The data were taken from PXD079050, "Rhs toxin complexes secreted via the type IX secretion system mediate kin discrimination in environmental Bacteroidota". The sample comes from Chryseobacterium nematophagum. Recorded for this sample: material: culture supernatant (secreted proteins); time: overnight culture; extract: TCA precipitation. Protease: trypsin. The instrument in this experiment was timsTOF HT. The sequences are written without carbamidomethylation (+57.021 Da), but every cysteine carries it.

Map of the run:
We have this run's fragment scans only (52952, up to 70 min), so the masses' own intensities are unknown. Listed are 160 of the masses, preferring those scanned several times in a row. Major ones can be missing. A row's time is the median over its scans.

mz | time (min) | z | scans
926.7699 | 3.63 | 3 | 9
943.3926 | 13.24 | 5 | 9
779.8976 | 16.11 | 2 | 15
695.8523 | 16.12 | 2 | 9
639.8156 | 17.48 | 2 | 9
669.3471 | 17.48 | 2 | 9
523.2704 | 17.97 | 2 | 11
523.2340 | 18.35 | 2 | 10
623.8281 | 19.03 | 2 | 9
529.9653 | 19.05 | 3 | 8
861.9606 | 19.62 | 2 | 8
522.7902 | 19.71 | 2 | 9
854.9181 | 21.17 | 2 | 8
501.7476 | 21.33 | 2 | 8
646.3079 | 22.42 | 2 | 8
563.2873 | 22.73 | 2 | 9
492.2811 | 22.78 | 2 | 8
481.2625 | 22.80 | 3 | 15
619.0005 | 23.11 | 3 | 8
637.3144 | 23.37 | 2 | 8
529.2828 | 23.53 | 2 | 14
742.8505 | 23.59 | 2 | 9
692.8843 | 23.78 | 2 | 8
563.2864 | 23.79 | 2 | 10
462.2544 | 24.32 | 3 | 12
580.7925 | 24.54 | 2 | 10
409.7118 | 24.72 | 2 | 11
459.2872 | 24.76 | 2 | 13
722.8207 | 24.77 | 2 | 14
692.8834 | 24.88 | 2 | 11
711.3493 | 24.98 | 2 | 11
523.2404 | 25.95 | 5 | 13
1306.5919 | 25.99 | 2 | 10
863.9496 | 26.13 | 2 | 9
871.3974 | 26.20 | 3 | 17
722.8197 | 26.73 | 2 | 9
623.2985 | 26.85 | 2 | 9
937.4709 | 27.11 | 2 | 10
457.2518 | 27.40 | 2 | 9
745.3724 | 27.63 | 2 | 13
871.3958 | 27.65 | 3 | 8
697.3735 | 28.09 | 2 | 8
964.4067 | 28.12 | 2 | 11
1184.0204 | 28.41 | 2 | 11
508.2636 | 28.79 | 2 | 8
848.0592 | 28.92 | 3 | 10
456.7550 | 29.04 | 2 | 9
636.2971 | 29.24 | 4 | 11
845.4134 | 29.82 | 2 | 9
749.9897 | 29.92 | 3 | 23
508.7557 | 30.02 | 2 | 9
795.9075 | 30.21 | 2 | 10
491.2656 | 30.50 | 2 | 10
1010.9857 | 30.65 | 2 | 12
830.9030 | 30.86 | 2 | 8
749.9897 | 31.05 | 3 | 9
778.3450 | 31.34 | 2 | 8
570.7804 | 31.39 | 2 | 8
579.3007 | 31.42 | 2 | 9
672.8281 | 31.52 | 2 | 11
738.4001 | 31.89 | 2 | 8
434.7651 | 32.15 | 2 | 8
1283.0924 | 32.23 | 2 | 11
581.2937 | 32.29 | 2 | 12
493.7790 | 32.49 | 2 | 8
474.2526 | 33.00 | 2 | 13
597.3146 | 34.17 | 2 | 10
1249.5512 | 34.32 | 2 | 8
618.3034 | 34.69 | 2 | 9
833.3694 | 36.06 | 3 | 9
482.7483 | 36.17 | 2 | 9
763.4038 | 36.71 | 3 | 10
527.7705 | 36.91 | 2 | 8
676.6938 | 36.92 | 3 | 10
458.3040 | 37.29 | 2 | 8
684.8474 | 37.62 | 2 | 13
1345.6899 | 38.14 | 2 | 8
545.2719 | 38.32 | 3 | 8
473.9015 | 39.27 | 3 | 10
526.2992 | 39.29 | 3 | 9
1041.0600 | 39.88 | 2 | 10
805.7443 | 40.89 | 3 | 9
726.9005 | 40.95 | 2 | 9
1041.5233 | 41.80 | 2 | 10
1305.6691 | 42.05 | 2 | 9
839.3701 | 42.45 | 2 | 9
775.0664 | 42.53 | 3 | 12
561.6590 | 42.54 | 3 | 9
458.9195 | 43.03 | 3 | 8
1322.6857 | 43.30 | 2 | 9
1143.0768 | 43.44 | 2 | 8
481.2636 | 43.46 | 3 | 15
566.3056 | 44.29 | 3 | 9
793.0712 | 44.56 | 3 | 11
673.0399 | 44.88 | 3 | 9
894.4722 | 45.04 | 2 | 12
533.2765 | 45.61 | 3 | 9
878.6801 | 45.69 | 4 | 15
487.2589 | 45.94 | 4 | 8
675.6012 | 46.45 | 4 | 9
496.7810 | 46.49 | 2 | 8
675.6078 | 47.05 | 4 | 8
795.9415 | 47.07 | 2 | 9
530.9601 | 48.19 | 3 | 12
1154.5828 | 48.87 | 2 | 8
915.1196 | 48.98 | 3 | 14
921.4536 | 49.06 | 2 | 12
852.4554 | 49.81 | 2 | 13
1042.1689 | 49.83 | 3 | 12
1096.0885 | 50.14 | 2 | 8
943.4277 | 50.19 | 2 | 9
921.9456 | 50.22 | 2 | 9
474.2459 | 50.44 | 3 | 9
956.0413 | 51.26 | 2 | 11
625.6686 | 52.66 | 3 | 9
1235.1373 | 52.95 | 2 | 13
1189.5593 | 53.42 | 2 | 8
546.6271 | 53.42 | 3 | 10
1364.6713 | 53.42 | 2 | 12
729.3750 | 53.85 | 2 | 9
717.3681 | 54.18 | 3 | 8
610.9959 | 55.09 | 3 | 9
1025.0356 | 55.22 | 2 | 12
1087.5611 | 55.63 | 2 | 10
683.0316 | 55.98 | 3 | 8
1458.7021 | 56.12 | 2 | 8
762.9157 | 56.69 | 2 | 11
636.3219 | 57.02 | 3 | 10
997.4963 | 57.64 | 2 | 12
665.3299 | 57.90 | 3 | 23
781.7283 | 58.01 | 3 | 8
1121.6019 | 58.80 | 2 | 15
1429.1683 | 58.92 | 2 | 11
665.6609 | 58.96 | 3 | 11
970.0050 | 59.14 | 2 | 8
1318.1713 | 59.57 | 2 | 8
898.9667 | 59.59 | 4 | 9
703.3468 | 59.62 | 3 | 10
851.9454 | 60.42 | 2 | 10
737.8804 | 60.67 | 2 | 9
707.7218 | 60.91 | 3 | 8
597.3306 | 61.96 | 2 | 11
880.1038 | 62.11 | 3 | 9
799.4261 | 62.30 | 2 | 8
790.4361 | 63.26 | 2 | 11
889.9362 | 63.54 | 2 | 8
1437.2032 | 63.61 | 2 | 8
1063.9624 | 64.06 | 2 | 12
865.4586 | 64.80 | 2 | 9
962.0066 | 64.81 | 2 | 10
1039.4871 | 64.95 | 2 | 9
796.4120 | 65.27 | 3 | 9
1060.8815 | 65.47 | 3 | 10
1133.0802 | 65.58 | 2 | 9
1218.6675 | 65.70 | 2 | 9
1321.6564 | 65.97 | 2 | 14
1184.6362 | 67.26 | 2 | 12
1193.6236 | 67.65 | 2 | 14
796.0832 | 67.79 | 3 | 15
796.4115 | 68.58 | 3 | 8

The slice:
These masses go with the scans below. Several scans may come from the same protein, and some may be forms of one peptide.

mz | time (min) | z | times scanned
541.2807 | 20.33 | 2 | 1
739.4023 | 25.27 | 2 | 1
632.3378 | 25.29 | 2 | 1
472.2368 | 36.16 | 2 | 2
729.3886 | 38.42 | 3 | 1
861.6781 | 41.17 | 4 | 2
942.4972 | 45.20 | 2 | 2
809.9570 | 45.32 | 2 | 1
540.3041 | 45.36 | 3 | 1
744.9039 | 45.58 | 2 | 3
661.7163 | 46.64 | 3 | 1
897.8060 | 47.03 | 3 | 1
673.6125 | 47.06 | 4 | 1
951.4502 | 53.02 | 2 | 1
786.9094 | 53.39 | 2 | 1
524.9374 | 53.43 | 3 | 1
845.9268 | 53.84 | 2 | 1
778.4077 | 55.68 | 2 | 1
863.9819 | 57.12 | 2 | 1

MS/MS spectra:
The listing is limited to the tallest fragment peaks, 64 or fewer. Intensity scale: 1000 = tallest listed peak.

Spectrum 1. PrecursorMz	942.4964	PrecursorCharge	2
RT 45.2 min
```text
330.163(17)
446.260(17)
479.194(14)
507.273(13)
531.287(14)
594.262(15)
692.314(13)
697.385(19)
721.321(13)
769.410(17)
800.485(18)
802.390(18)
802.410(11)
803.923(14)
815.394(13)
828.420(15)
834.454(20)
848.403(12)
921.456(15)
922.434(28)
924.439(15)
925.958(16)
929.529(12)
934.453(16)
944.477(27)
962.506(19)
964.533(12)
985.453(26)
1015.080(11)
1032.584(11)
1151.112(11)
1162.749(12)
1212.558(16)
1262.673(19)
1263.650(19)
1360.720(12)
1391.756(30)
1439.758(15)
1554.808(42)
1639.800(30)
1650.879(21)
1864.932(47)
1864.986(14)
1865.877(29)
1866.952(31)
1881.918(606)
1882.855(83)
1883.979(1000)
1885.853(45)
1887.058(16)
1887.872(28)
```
Fragment assignments:
330.163 b3
446.260 y4
769.410 y13-NH3++
800.485 y7
834.454 y14++
929.529 y8
1212.558 b10
1263.650 y11
1391.756 y12
1554.808 y13
1650.879 y14-NH3
1883.979 parent
Suggested sequence: TDLYKGNYEQLIEGIK
How sure: highly likely
Alternative assignments: n/a
From: MBL fold metallo-hydrolase (D1632_16375, A0A3M7L7I0)

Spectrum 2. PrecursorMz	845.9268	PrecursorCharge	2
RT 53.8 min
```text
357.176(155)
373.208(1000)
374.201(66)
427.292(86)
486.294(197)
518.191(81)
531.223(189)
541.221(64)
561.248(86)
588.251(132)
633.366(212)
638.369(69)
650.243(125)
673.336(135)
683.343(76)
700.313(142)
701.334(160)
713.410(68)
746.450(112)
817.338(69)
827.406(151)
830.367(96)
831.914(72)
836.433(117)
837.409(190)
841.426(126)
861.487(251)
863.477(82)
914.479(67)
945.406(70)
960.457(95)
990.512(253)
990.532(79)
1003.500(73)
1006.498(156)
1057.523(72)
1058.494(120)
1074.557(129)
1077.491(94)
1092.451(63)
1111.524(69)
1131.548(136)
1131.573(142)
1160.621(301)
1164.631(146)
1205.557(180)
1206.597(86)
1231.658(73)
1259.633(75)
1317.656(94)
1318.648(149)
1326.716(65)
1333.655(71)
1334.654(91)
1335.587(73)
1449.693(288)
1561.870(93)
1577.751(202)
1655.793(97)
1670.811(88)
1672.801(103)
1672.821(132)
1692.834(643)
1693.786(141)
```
Fragment assignments: nothing assigned
Suggested sequence: unidentified

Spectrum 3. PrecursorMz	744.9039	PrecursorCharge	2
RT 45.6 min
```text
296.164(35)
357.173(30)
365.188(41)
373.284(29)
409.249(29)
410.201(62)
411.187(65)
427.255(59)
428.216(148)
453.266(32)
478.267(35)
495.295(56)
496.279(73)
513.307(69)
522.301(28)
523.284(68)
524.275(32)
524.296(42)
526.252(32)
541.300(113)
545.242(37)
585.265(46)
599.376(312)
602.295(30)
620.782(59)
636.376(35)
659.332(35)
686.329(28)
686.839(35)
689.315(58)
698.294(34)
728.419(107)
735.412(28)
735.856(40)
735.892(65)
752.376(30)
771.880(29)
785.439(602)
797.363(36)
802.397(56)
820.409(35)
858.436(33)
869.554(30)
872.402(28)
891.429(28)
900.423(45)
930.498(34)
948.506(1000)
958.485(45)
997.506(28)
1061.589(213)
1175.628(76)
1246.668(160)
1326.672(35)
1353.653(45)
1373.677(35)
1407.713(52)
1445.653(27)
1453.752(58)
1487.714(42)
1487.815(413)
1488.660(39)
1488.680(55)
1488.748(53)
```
Fragment assignments:
296.164 b3-H2O
373.284 y3
410.201 b4-H2O
411.187 b4-NH3
428.216 b4
513.307 a5
522.301 y9-H2O++
523.284 b5-H2O
524.275 b5-NH3
541.300 b5
599.376 y5
728.419 y6
735.892 parent-H2O++
785.439 y7
930.498 y8-H2O
948.506 y8
1061.589 y9
1175.628 y10
1246.668 y11
Suggested sequence: ELANIYGEPELLK
How sure: almost certain
Alternative assignments: n/a
From: Ribonucleoside-diphosphate reductase subunit alpha (D1631_06770, A0A3M7THH3)

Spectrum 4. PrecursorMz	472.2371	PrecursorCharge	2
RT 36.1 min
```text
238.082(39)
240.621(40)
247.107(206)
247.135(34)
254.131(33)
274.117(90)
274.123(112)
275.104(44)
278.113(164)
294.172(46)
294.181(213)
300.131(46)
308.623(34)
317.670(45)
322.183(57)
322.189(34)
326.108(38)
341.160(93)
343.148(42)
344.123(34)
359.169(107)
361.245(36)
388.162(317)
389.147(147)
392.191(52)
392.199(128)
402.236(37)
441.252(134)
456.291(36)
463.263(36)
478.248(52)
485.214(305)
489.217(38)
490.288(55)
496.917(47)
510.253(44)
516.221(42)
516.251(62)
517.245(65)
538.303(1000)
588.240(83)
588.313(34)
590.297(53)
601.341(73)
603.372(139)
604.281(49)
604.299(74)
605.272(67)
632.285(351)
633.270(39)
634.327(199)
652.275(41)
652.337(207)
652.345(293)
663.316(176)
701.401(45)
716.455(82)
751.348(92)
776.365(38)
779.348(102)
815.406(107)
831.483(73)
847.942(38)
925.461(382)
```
Fragment assignments:
274.117 b2-H2O
275.104 b2-NH3
278.113 YN internal
294.181 y2
359.169 NPF internal
388.162 b3-H2O
389.147 b3-NH3
392.199 PFF internal
441.252 y3
485.214 b4-H2O
538.303 y4
632.285 b5-H2O
633.270 b5-NH3
652.345 y5
779.348 b6-H2O
815.406 y6
Suggested sequence: QYNPFFK
How sure: almost certain
Alternative assignments: n/a
From: MBL fold metallo-hydrolase (D1632_16375, A0A3M7L7I0)

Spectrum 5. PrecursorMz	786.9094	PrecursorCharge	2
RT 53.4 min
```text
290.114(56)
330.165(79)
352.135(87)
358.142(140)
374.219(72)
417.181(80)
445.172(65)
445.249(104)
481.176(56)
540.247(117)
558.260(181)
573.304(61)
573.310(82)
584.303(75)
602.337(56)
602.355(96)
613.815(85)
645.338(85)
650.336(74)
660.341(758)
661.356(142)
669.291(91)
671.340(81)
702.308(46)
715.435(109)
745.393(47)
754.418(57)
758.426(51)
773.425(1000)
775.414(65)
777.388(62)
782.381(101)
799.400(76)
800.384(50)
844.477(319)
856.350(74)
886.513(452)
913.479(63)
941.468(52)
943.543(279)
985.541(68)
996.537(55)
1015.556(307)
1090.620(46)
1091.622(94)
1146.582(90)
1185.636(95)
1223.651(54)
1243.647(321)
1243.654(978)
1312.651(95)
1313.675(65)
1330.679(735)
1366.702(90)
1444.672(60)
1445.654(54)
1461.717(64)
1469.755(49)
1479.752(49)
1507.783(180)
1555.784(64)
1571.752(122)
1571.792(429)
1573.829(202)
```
Fragment assignments:
330.165 b3
358.142 PME internal
374.219 y3
445.172 SPME internal
445.249 y4
540.247 b5-H2O
558.260 b5
573.310 y5
613.815 y11-NH3++
660.341 y6
669.291 b6-H2O
671.340 PMEIIS internal
773.425 y7
782.381 b7-H2O
800.384 b7
886.513 y8
913.479 b8
1015.556 y9
1146.582 y10
1243.647 y11
1312.651 y12-H2O
1330.679 y12
Suggested sequence: EISPMEIISQAAQR
How sure: almost certain
Alternative assignments: n/a
From: Ribonucleoside-diphosphate reductase subunit alpha (D1631_06770, A0A3M7THH3)
Probably co-isolated: FGM(ox)EFVELNELVK (2+), giving b3 352.135, b4 481.176, y5 602.355, y6 715.435, y7 844.477, b7 856.350, y8 943.543, y9 1090.620

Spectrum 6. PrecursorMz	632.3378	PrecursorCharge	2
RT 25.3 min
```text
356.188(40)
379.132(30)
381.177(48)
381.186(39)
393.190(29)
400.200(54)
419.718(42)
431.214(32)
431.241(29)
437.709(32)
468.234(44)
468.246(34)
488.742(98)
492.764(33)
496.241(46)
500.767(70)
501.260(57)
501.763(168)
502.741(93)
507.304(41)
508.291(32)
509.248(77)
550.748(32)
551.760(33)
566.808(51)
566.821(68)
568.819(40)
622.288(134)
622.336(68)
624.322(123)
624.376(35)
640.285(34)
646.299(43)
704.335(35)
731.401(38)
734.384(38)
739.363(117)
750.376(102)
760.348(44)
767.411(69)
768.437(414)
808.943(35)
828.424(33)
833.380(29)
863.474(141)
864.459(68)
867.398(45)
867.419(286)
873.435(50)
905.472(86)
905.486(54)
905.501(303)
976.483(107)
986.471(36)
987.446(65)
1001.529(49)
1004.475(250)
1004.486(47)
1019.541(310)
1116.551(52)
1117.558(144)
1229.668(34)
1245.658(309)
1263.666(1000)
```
Fragment assignments:
381.186 HGSV internal
496.241 b4
501.260 y9-H2O++
501.763 y9-NH3++
502.741 b9++
507.304 y4-H2O
508.291 y4-NH3
566.821 y10++
622.288 b6-H2O
624.376 y5
640.285 b6
739.363 b7
768.437 y7
867.419 b8
905.501 y8
976.483 a9
986.471 b9-H2O
987.446 b9-NH3
1001.529 y9-H2O
1004.475 b9
1019.541 y9
1117.558 b10
1263.666 parent
Suggested sequence: MLNHGSVQHLK
How sure: almost certain
Alternative assignments: n/a
From: Ribonucleoside-diphosphate reductase subunit alpha (D1631_06770, A0A3M7THH3)

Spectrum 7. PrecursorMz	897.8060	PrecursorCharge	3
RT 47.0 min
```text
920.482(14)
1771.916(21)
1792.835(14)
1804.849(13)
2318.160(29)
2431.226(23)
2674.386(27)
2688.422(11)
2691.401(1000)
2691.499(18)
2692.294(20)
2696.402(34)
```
Fragment assignments:
920.482 y8
1771.916 b16
2318.160 y21
2431.226 y22
2691.401 parent
Suggested sequence: LFILNDKTQVFSGHGNPTTIGFER
How sure: about even
Alternative assignments: n/a
From: MBL fold metallo-hydrolase (D1632_16375, A0A3M7L7I0), if the peptide is right

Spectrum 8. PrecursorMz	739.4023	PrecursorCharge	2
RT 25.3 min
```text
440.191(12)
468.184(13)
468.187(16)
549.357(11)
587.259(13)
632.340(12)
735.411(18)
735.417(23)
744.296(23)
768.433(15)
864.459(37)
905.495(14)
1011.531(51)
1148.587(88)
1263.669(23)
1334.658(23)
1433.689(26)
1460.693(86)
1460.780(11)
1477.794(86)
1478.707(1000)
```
Fragment assignments:
632.340 y11++
768.433 y7
905.495 y8
1263.669 y11
1477.794 parent
Suggested sequence: TIMLNHGSVQHLK
How sure: highly likely
Alternative assignments: n/a
From: Ribonucleoside-diphosphate reductase subunit alpha (D1631_06770, A0A3M7THH3)

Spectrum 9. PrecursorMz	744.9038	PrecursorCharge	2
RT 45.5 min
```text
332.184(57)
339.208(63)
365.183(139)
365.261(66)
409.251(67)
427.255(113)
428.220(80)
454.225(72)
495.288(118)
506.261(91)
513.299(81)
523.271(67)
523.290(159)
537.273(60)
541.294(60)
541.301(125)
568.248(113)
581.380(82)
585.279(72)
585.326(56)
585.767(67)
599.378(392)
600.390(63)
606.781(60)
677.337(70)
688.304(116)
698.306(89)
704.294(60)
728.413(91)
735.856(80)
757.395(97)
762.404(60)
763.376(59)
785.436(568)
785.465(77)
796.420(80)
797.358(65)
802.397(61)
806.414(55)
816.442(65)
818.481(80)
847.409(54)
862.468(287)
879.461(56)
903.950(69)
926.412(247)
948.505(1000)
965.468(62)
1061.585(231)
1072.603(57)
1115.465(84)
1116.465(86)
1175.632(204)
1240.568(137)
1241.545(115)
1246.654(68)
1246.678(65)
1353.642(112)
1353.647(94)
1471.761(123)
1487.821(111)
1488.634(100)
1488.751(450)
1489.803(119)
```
Same precursor as scan 3 and at about the same time. The peaks in common include that scan's b5, y5, y6, y7, y8, y9, y10 and y11.
Fragment assignments:
428.220 b4
523.290 b5-H2O
541.301 b5
599.378 y5
728.413 y6
785.436 y7
948.505 y8
1061.585 y9
1175.632 y10
1246.678 y11
Suggested sequence: ELANIYGEPELLK
How sure: almost certain
Alternative assignments: n/a
From: Ribonucleoside-diphosphate reductase subunit alpha (D1631_06770, A0A3M7THH3)

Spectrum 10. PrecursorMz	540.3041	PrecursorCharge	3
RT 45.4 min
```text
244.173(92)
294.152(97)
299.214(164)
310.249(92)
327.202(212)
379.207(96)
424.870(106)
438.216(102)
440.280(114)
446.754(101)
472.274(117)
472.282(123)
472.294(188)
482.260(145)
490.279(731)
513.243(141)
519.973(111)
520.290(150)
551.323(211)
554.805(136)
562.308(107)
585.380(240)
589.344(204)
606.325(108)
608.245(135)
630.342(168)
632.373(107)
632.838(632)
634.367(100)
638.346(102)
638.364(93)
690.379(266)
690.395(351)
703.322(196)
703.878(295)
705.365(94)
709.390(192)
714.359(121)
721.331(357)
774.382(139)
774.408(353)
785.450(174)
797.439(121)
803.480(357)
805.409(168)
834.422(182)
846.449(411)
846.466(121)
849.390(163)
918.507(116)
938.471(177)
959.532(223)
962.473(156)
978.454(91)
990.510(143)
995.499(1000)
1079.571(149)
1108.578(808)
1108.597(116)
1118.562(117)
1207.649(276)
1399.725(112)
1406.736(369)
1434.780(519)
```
Fragment assignments:
327.202 GLGV internal
379.207 y6-H2O++
551.323 y4
632.838 y11++
638.346 y5
709.390 y13-NH3++
938.471 y7
978.454 y8-NH3
995.499 y8
1108.578 y9
1207.649 y10
1434.780 y13
Suggested sequence: ALGLGVLGYHSYLQK
How sure: almost certain
Alternative assignments: n/a
From: Ribonucleoside-diphosphate reductase subunit alpha (D1631_06770, A0A3M7THH3)

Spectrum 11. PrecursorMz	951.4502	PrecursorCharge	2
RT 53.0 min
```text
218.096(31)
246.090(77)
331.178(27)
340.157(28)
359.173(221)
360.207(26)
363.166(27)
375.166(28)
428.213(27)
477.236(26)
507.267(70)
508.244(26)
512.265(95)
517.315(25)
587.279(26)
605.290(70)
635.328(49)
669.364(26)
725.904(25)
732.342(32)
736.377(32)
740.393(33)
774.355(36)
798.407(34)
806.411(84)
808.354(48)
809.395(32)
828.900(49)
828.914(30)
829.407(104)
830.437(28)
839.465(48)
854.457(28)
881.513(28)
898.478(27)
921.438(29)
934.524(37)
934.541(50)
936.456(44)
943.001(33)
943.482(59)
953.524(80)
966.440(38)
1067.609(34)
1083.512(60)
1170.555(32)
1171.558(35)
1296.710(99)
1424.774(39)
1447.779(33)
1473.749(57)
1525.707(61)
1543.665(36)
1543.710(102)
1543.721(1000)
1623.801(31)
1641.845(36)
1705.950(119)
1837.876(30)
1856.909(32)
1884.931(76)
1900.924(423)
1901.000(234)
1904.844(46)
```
Fragment assignments:
218.096 a2
246.090 b2
331.178 a3
359.173 b3
507.267 y4
635.328 y5
732.342 b6
736.377 y6
828.900 y14++
936.456 y8
966.440 b8
1083.512 y9
1170.555 y10
1171.558 y10 13C
1525.707 y13-H2O
1543.721 y13
Suggested sequence: NMIPFESFEATQFNAR
How sure: almost certain
Alternative assignments: n/a
From: Ribonucleoside-diphosphate reductase subunit alpha (D1631_06770, A0A3M7THH3)
Probably co-isolated: EIFSQPDIDGGLIGGAALK (2+), giving b4 477.236, b5 605.290, y14 1296.710, y15 1424.774

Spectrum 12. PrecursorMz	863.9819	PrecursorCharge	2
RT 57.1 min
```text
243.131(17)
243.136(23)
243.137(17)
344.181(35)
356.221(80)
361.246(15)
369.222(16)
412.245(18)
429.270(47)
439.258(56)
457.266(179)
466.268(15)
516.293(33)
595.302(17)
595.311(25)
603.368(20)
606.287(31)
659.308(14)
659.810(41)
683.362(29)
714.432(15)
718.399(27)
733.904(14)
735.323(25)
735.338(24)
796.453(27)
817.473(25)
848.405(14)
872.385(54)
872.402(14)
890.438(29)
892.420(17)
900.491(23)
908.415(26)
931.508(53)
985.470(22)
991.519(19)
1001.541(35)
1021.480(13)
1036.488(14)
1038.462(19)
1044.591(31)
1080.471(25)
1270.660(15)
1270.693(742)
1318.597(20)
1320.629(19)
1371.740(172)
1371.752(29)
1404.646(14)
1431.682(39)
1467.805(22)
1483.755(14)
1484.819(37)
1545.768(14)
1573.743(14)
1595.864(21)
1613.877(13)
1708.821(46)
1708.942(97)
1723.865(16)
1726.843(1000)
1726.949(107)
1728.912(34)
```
Fragment assignments:
243.136 b2
344.181 ELT internal
356.221 b3
361.246 y3
429.270 a4
439.258 b4-H2O
457.266 b4
603.368 y5
683.362 b6
718.399 y6
733.904 y13-H2O++
796.453 b7
817.473 y7
931.508 y8
1044.591 y9
1270.693 y11
1371.740 y12
1467.805 y13-NH3
1484.819 y13
1595.864 y14-H2O
1613.877 y14
1726.949 parent
Suggested sequence: IELTPEINVDEILTK
How sure: almost certain
Alternative assignments: n/a
From: Phosphoglucosamine mutase (glmM, A0A3M7LF06)

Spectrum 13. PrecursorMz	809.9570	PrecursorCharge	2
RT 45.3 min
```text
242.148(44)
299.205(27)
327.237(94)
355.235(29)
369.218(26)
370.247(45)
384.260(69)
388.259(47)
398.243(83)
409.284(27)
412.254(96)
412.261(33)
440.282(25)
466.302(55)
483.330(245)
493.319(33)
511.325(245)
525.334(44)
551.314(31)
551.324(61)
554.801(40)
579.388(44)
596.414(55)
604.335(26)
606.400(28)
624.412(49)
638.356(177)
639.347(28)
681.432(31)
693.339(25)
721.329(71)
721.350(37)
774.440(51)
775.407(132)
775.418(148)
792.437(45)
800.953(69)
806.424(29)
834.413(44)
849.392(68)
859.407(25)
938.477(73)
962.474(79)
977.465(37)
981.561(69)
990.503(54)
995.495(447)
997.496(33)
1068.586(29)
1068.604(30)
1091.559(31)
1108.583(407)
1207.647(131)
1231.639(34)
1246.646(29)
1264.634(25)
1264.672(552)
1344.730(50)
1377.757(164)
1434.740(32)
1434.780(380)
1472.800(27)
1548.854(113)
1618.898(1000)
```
Same neutral mass as scan 10, in a different charge state and at about the same time. The peaks in common include scan 10's y4, y5, y7, y8, y9, y10 and y13.
Fragment assignments:
242.148 b3
355.235 b4
370.247 y3-H2O
384.260 a5
388.259 y3
412.254 b5
483.330 a6
493.319 b6-H2O
511.325 b6
551.314 y4
554.801 y9++
596.414 a7
604.335 y10++
606.400 b7-H2O
624.412 b7
638.356 y5
681.432 b8
774.440 y14++
775.407 y6
800.953 parent-H2O++
938.477 y7
977.465 y8-H2O
981.561 b10
995.495 y8
1068.586 b11
1091.559 y9-NH3
1108.583 y9
1207.647 y10
1231.639 b12
1246.646 y11-H2O
1264.672 y11
1344.730 b13
1377.757 y12
1434.780 y13
1472.800 b14
1618.898 parent
Suggested sequence: ALGLGVLGYHSYLQK
How sure: almost certain
Alternative assignments: n/a
From: Ribonucleoside-diphosphate reductase subunit alpha (D1631_06770, A0A3M7THH3)

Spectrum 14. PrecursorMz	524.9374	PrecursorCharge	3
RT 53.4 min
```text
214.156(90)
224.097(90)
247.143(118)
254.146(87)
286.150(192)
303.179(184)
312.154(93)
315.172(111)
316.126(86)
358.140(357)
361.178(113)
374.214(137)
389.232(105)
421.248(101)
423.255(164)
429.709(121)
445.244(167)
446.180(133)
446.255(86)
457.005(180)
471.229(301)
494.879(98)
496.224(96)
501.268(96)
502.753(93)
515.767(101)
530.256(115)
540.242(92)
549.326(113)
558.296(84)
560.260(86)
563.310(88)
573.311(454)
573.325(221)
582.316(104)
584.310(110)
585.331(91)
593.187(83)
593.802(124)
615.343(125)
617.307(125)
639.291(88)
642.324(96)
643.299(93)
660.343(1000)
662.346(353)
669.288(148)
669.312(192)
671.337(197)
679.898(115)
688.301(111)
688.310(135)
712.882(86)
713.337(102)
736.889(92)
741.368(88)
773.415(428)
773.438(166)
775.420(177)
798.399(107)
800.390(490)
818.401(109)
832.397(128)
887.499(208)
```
The same neutral mass as scan 5, in a different charge state and at about the same time. The peaks in common include scan 5's b7, y3, y5 and y6.
Fragment assignments:
286.150 y2-NH3
303.179 y2
312.154 b3-H2O
374.214 y3
471.229 PMEI internal
540.242 b5-H2O
573.311 y5
584.310 PMEII internal
642.324 y6-H2O
660.343 y6
669.288 b6-H2O
800.390 b7
Suggested sequence: EISPMEIISQAAQR
How sure: highly likely
Alternative assignments: n/a
From: Ribonucleoside-diphosphate reductase subunit alpha (D1631_06770, A0A3M7THH3)

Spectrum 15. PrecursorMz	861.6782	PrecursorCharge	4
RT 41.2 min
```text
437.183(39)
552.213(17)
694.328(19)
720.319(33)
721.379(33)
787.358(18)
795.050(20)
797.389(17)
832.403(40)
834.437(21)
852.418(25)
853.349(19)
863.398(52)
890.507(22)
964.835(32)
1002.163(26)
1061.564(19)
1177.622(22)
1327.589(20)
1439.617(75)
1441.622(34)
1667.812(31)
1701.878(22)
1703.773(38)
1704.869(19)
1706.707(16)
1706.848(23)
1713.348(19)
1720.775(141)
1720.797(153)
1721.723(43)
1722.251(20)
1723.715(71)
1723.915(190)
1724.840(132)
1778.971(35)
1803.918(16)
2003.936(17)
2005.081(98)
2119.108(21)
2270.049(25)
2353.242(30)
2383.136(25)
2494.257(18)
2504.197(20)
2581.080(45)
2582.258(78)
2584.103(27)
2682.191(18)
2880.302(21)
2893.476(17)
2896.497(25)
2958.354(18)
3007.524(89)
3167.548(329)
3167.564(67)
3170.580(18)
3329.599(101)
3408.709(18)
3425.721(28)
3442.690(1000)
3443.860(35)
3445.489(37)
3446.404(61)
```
Fragment assignments:
437.183 b3
552.213 b4
720.319 b12++
795.050 b20+++
964.835 y25+++
1061.564 y9
1439.617 b12
1778.971 y15
2003.936 b17
2005.081 y17
2119.108 y18
2270.049 b19
2353.242 y20
2383.136 b20
3007.524 y26
3167.548 y27
Suggested sequence: LYCDPTGHFPHNPEPLKEHLGDICELVKK
How sure: highly likely
Alternative assignments: n/a
From: Phosphoglucosamine mutase (glmM, A0A3M7LF06)

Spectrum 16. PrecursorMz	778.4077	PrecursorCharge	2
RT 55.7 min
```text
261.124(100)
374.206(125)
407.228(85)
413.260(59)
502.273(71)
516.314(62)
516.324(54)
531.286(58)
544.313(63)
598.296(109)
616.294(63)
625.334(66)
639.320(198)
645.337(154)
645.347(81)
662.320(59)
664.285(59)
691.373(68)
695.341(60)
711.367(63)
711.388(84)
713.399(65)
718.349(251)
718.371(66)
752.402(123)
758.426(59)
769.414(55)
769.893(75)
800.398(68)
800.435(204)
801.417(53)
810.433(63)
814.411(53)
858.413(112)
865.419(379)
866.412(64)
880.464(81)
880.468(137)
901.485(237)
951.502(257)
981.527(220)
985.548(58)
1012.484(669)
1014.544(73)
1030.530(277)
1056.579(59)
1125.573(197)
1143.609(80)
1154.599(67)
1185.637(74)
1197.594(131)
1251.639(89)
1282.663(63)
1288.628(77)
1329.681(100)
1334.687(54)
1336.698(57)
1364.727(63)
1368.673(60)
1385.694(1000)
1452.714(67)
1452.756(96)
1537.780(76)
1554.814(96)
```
Fragment assignments:
374.206 LPY internal
502.273 y4
544.313 b5
691.373 b6
718.349 y6
769.893 parent-NH3++
865.419 y7
1012.484 y8
1125.573 y9
1288.628 y10
1368.673 y11-NH3
1385.694 y11
Suggested sequence: GLPYIFFTDNVNR
How sure: almost certain
Alternative assignments: n/a
From: Ribonucleoside-diphosphate reductase subunit alpha (D1631_06770, A0A3M7THH3)
Probably co-isolated: MQLPQIKDEVSIAQIMTYPK (3+), giving y3 407.228, y5 639.320, b6 711.388, y6 752.402, y7 880.464, y8 951.502

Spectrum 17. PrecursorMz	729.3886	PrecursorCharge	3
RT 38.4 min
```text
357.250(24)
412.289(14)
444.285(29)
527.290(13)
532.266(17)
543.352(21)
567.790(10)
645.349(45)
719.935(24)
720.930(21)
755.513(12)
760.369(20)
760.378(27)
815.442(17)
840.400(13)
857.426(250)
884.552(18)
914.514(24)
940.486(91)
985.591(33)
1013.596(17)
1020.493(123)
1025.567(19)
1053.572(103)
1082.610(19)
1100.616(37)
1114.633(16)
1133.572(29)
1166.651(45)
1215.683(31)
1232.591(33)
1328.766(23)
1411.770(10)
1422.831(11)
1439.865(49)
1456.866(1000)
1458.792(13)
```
Fragment assignments:
412.289 b4
527.290 b12++
532.266 y4
645.349 y5
760.378 y6
840.400 y7-NH3
857.426 y7
940.486 b11
1020.493 y8
1053.572 b12
1133.572 y9
1166.651 b13
Suggested sequence: KAVIGGEGNGGIIYPDLHYGR
How sure: highly likely
Alternative assignments: n/a
From: Phosphoglucosamine mutase (glmM, A0A3M7LF06)
Probably co-isolated: KLTETELVVSPLK (2+), giving y3 357.250, y4 444.285, y5 543.352, y8 884.552, y9 985.591, b9 1013.596, b10 1100.616, y10 1114.633, y11 1215.683, y12 1328.766

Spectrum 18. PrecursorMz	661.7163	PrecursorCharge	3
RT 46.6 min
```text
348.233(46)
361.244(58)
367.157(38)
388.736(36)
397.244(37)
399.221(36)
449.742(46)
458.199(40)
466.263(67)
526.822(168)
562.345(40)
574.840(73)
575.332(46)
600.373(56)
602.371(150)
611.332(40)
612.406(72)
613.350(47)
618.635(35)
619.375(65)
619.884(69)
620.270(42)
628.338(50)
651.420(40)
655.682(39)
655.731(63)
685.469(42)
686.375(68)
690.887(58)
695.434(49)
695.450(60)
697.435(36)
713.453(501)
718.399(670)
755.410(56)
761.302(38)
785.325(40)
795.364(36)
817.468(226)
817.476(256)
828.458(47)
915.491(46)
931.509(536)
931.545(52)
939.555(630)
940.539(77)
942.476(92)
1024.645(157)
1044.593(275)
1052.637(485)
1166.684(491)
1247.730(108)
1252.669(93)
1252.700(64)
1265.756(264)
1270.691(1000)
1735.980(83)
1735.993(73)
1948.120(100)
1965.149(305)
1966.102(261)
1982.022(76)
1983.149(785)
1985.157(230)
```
Against scan 12, the neutral mass is about 256.18 Da heavier. The peaks in common include scan 12's y3, y6, y7, y8, y9 and y11. Moved by the same mass: scan 12's b3 to 612.406 (b5 here), b4 to 713.453 (b6 here), b6 to 939.555 (b8 here), b7 to 1052.637 (b9 here).
Fragment assignments:
348.233 b6-H2O++
361.244 y3
397.244 b7-NH3++
466.263 y8++
526.822 b9++
574.840 b10-H2O++
575.332 b10-NH3++
612.406 b5
686.375 y12++
690.887 b12++
695.450 b6-H2O
713.453 b6
718.399 y6
755.410 b13++
817.468 y7
931.509 y8
939.555 b8
1024.645 a9
1044.593 y9
1052.637 b9
1166.684 b10
1247.730 b11-H2O
1252.669 y11-H2O
1265.756 b11
1270.691 y11
1735.980 b15
1983.149 parent
Suggested sequence: KKIELTPEINVDEILTK
How sure: almost certain
Alternative assignments: n/a
From: Phosphoglucosamine mutase (glmM, A0A3M7LF06)

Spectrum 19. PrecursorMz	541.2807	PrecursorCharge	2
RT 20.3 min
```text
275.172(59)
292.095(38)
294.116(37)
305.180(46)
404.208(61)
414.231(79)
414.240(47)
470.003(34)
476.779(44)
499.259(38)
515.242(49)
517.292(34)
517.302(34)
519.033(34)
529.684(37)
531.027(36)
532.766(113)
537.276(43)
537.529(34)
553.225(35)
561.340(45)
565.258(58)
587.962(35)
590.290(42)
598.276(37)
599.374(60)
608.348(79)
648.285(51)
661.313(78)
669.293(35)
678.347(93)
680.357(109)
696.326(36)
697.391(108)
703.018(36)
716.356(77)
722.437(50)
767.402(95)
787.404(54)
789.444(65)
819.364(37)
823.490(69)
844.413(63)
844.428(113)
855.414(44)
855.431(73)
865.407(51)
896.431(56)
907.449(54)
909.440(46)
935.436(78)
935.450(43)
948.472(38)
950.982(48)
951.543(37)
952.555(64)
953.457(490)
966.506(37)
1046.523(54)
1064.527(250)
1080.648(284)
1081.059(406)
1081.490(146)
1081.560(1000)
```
Fragment assignments:
275.172 y3
404.208 y4
517.302 y5
532.766 parent-NH3++
565.258 b5
661.313 b6-NH3
678.347 b6
680.357 y6
767.402 y7
896.431 y8
907.449 a9
935.450 b9
953.457 y9
1081.560 parent
Suggested sequence: KGESYLEGAK
How sure: almost certain
Alternative assignments: n/a
From: Isopentenyl-diphosphate delta-isomerase (D1631_09225, A0A3M7THF9)

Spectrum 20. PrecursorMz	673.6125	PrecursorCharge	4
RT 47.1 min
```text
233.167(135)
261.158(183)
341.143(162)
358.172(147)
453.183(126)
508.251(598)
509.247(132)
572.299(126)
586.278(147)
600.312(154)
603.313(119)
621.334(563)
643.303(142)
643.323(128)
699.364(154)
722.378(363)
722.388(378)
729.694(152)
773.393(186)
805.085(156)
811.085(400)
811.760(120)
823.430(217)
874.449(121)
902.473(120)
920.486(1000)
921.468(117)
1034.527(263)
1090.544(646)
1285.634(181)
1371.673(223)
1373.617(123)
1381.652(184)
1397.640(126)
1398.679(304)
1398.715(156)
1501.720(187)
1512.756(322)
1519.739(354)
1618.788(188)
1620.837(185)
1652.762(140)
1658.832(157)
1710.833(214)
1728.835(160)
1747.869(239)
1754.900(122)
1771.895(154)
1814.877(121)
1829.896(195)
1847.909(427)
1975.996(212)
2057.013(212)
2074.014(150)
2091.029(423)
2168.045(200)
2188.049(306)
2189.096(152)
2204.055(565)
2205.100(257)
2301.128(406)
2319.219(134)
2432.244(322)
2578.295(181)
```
Fragment assignments:
233.167 a2
261.158 b2
358.172 NDK internal
508.251 y4
509.247 y9-NH3++
603.313 y5-H2O
621.334 y5
643.323 y12++
699.364 b6-NH3
722.388 y6
773.393 y21+++
811.085 y22+++
823.430 y7
902.473 y8-H2O
920.486 y8
1034.527 y9
1285.634 y12
1501.720 y14-H2O
1519.739 y14
1618.788 y15
1728.835 y16-H2O
1754.900 b16-NH3
1771.895 b16
1829.896 y17-H2O
1847.909 y17
1975.996 y18
2074.014 y19-NH3
2091.029 y19
2188.049 y20-NH3
2205.100 y20
2301.128 y21-NH3
2578.295 y23
Suggested sequence: LFILNDKTQVFSGHGNPTTIGFER
How sure: highly likely
Alternative assignments: n/a
From: MBL fold metallo-hydrolase (D1632_16375, A0A3M7L7I0)

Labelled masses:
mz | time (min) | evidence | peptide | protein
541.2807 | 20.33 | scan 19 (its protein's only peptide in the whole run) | KGESYLEGAK | Isopentenyl-diphosphate delta-isomerase (A0A3M7THF9) (rests on one peptide)
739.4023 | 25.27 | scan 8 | TIMLNHGSVQHLK | Ribonucleoside-diphosphate reductase subunit alpha (A0A3M7THH3)
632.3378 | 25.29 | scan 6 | MLNHGSVQHLK | Ribonucleoside-diphosphate reductase subunit alpha (A0A3M7THH3)
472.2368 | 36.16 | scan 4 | QYNPFFK | MBL fold metallo-hydrolase (A0A3M7L7I0)
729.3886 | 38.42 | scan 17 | KAVIGGEGNGGIIYPDLHYGR | glmM
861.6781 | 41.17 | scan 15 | LYCDPTGHFPHNPEPLKEHLGDICELVKK | glmM
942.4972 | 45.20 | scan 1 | TDLYKGNYEQLIEGIK | MBL fold metallo-hydrolase (A0A3M7L7I0)
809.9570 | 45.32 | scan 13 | ALGLGVLGYHSYLQK | Ribonucleoside-diphosphate reductase subunit alpha (A0A3M7THH3)
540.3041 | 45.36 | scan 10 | ALGLGVLGYHSYLQK | Ribonucleoside-diphosphate reductase subunit alpha (A0A3M7THH3)
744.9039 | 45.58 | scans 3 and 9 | ELANIYGEPELLK | Ribonucleoside-diphosphate reductase subunit alpha (A0A3M7THH3)
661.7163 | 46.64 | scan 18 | KKIELTPEINVDEILTK | glmM
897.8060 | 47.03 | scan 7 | LFILNDKTQVFSGHGNPTTIGFER (uncertain) | MBL fold metallo-hydrolase (A0A3M7L7I0), if the peptide is right
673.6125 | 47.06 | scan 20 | LFILNDKTQVFSGHGNPTTIGFER | MBL fold metallo-hydrolase (A0A3M7L7I0)
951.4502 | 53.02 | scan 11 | NMIPFESFEATQFNAR | Ribonucleoside-diphosphate reductase subunit alpha (A0A3M7THH3)
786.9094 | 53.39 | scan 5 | EISPMEIISQAAQR | Ribonucleoside-diphosphate reductase subunit alpha (A0A3M7THH3)
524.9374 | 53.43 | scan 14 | EISPMEIISQAAQR | Ribonucleoside-diphosphate reductase subunit alpha (A0A3M7THH3)
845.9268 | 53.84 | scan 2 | not assigned | -
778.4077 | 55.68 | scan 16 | GLPYIFFTDNVNR | Ribonucleoside-diphosphate reductase subunit alpha (A0A3M7THH3)
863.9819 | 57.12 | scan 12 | IELTPEINVDEILTK | glmM

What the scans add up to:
- Scans 1, 4 and 20: 3 peptides of MBL fold metallo-hydrolase (D1632_16375, A0A3M7L7I0). These scans cover residues 164-179 and 182-212 of its 212 residues. Scan 7 may belong here too.
- Scans 3, 5, 6, 8, 9, 10, 11, 13, 14 and 16: 7 peptides of Ribonucleoside-diphosphate reductase subunit alpha (D1631_06770, A0A3M7THH3). These scans cover residues 222-234, 323-353, 368-380, 450-462 and 477-490 of its 552 residues.
- Scans 12, 15, 17 and 18: 4 peptides of Phosphoglucosamine mutase (glmM, A0A3M7LF06). These scans cover residues 212-240, 326-346 and 381-397 of its 460 residues.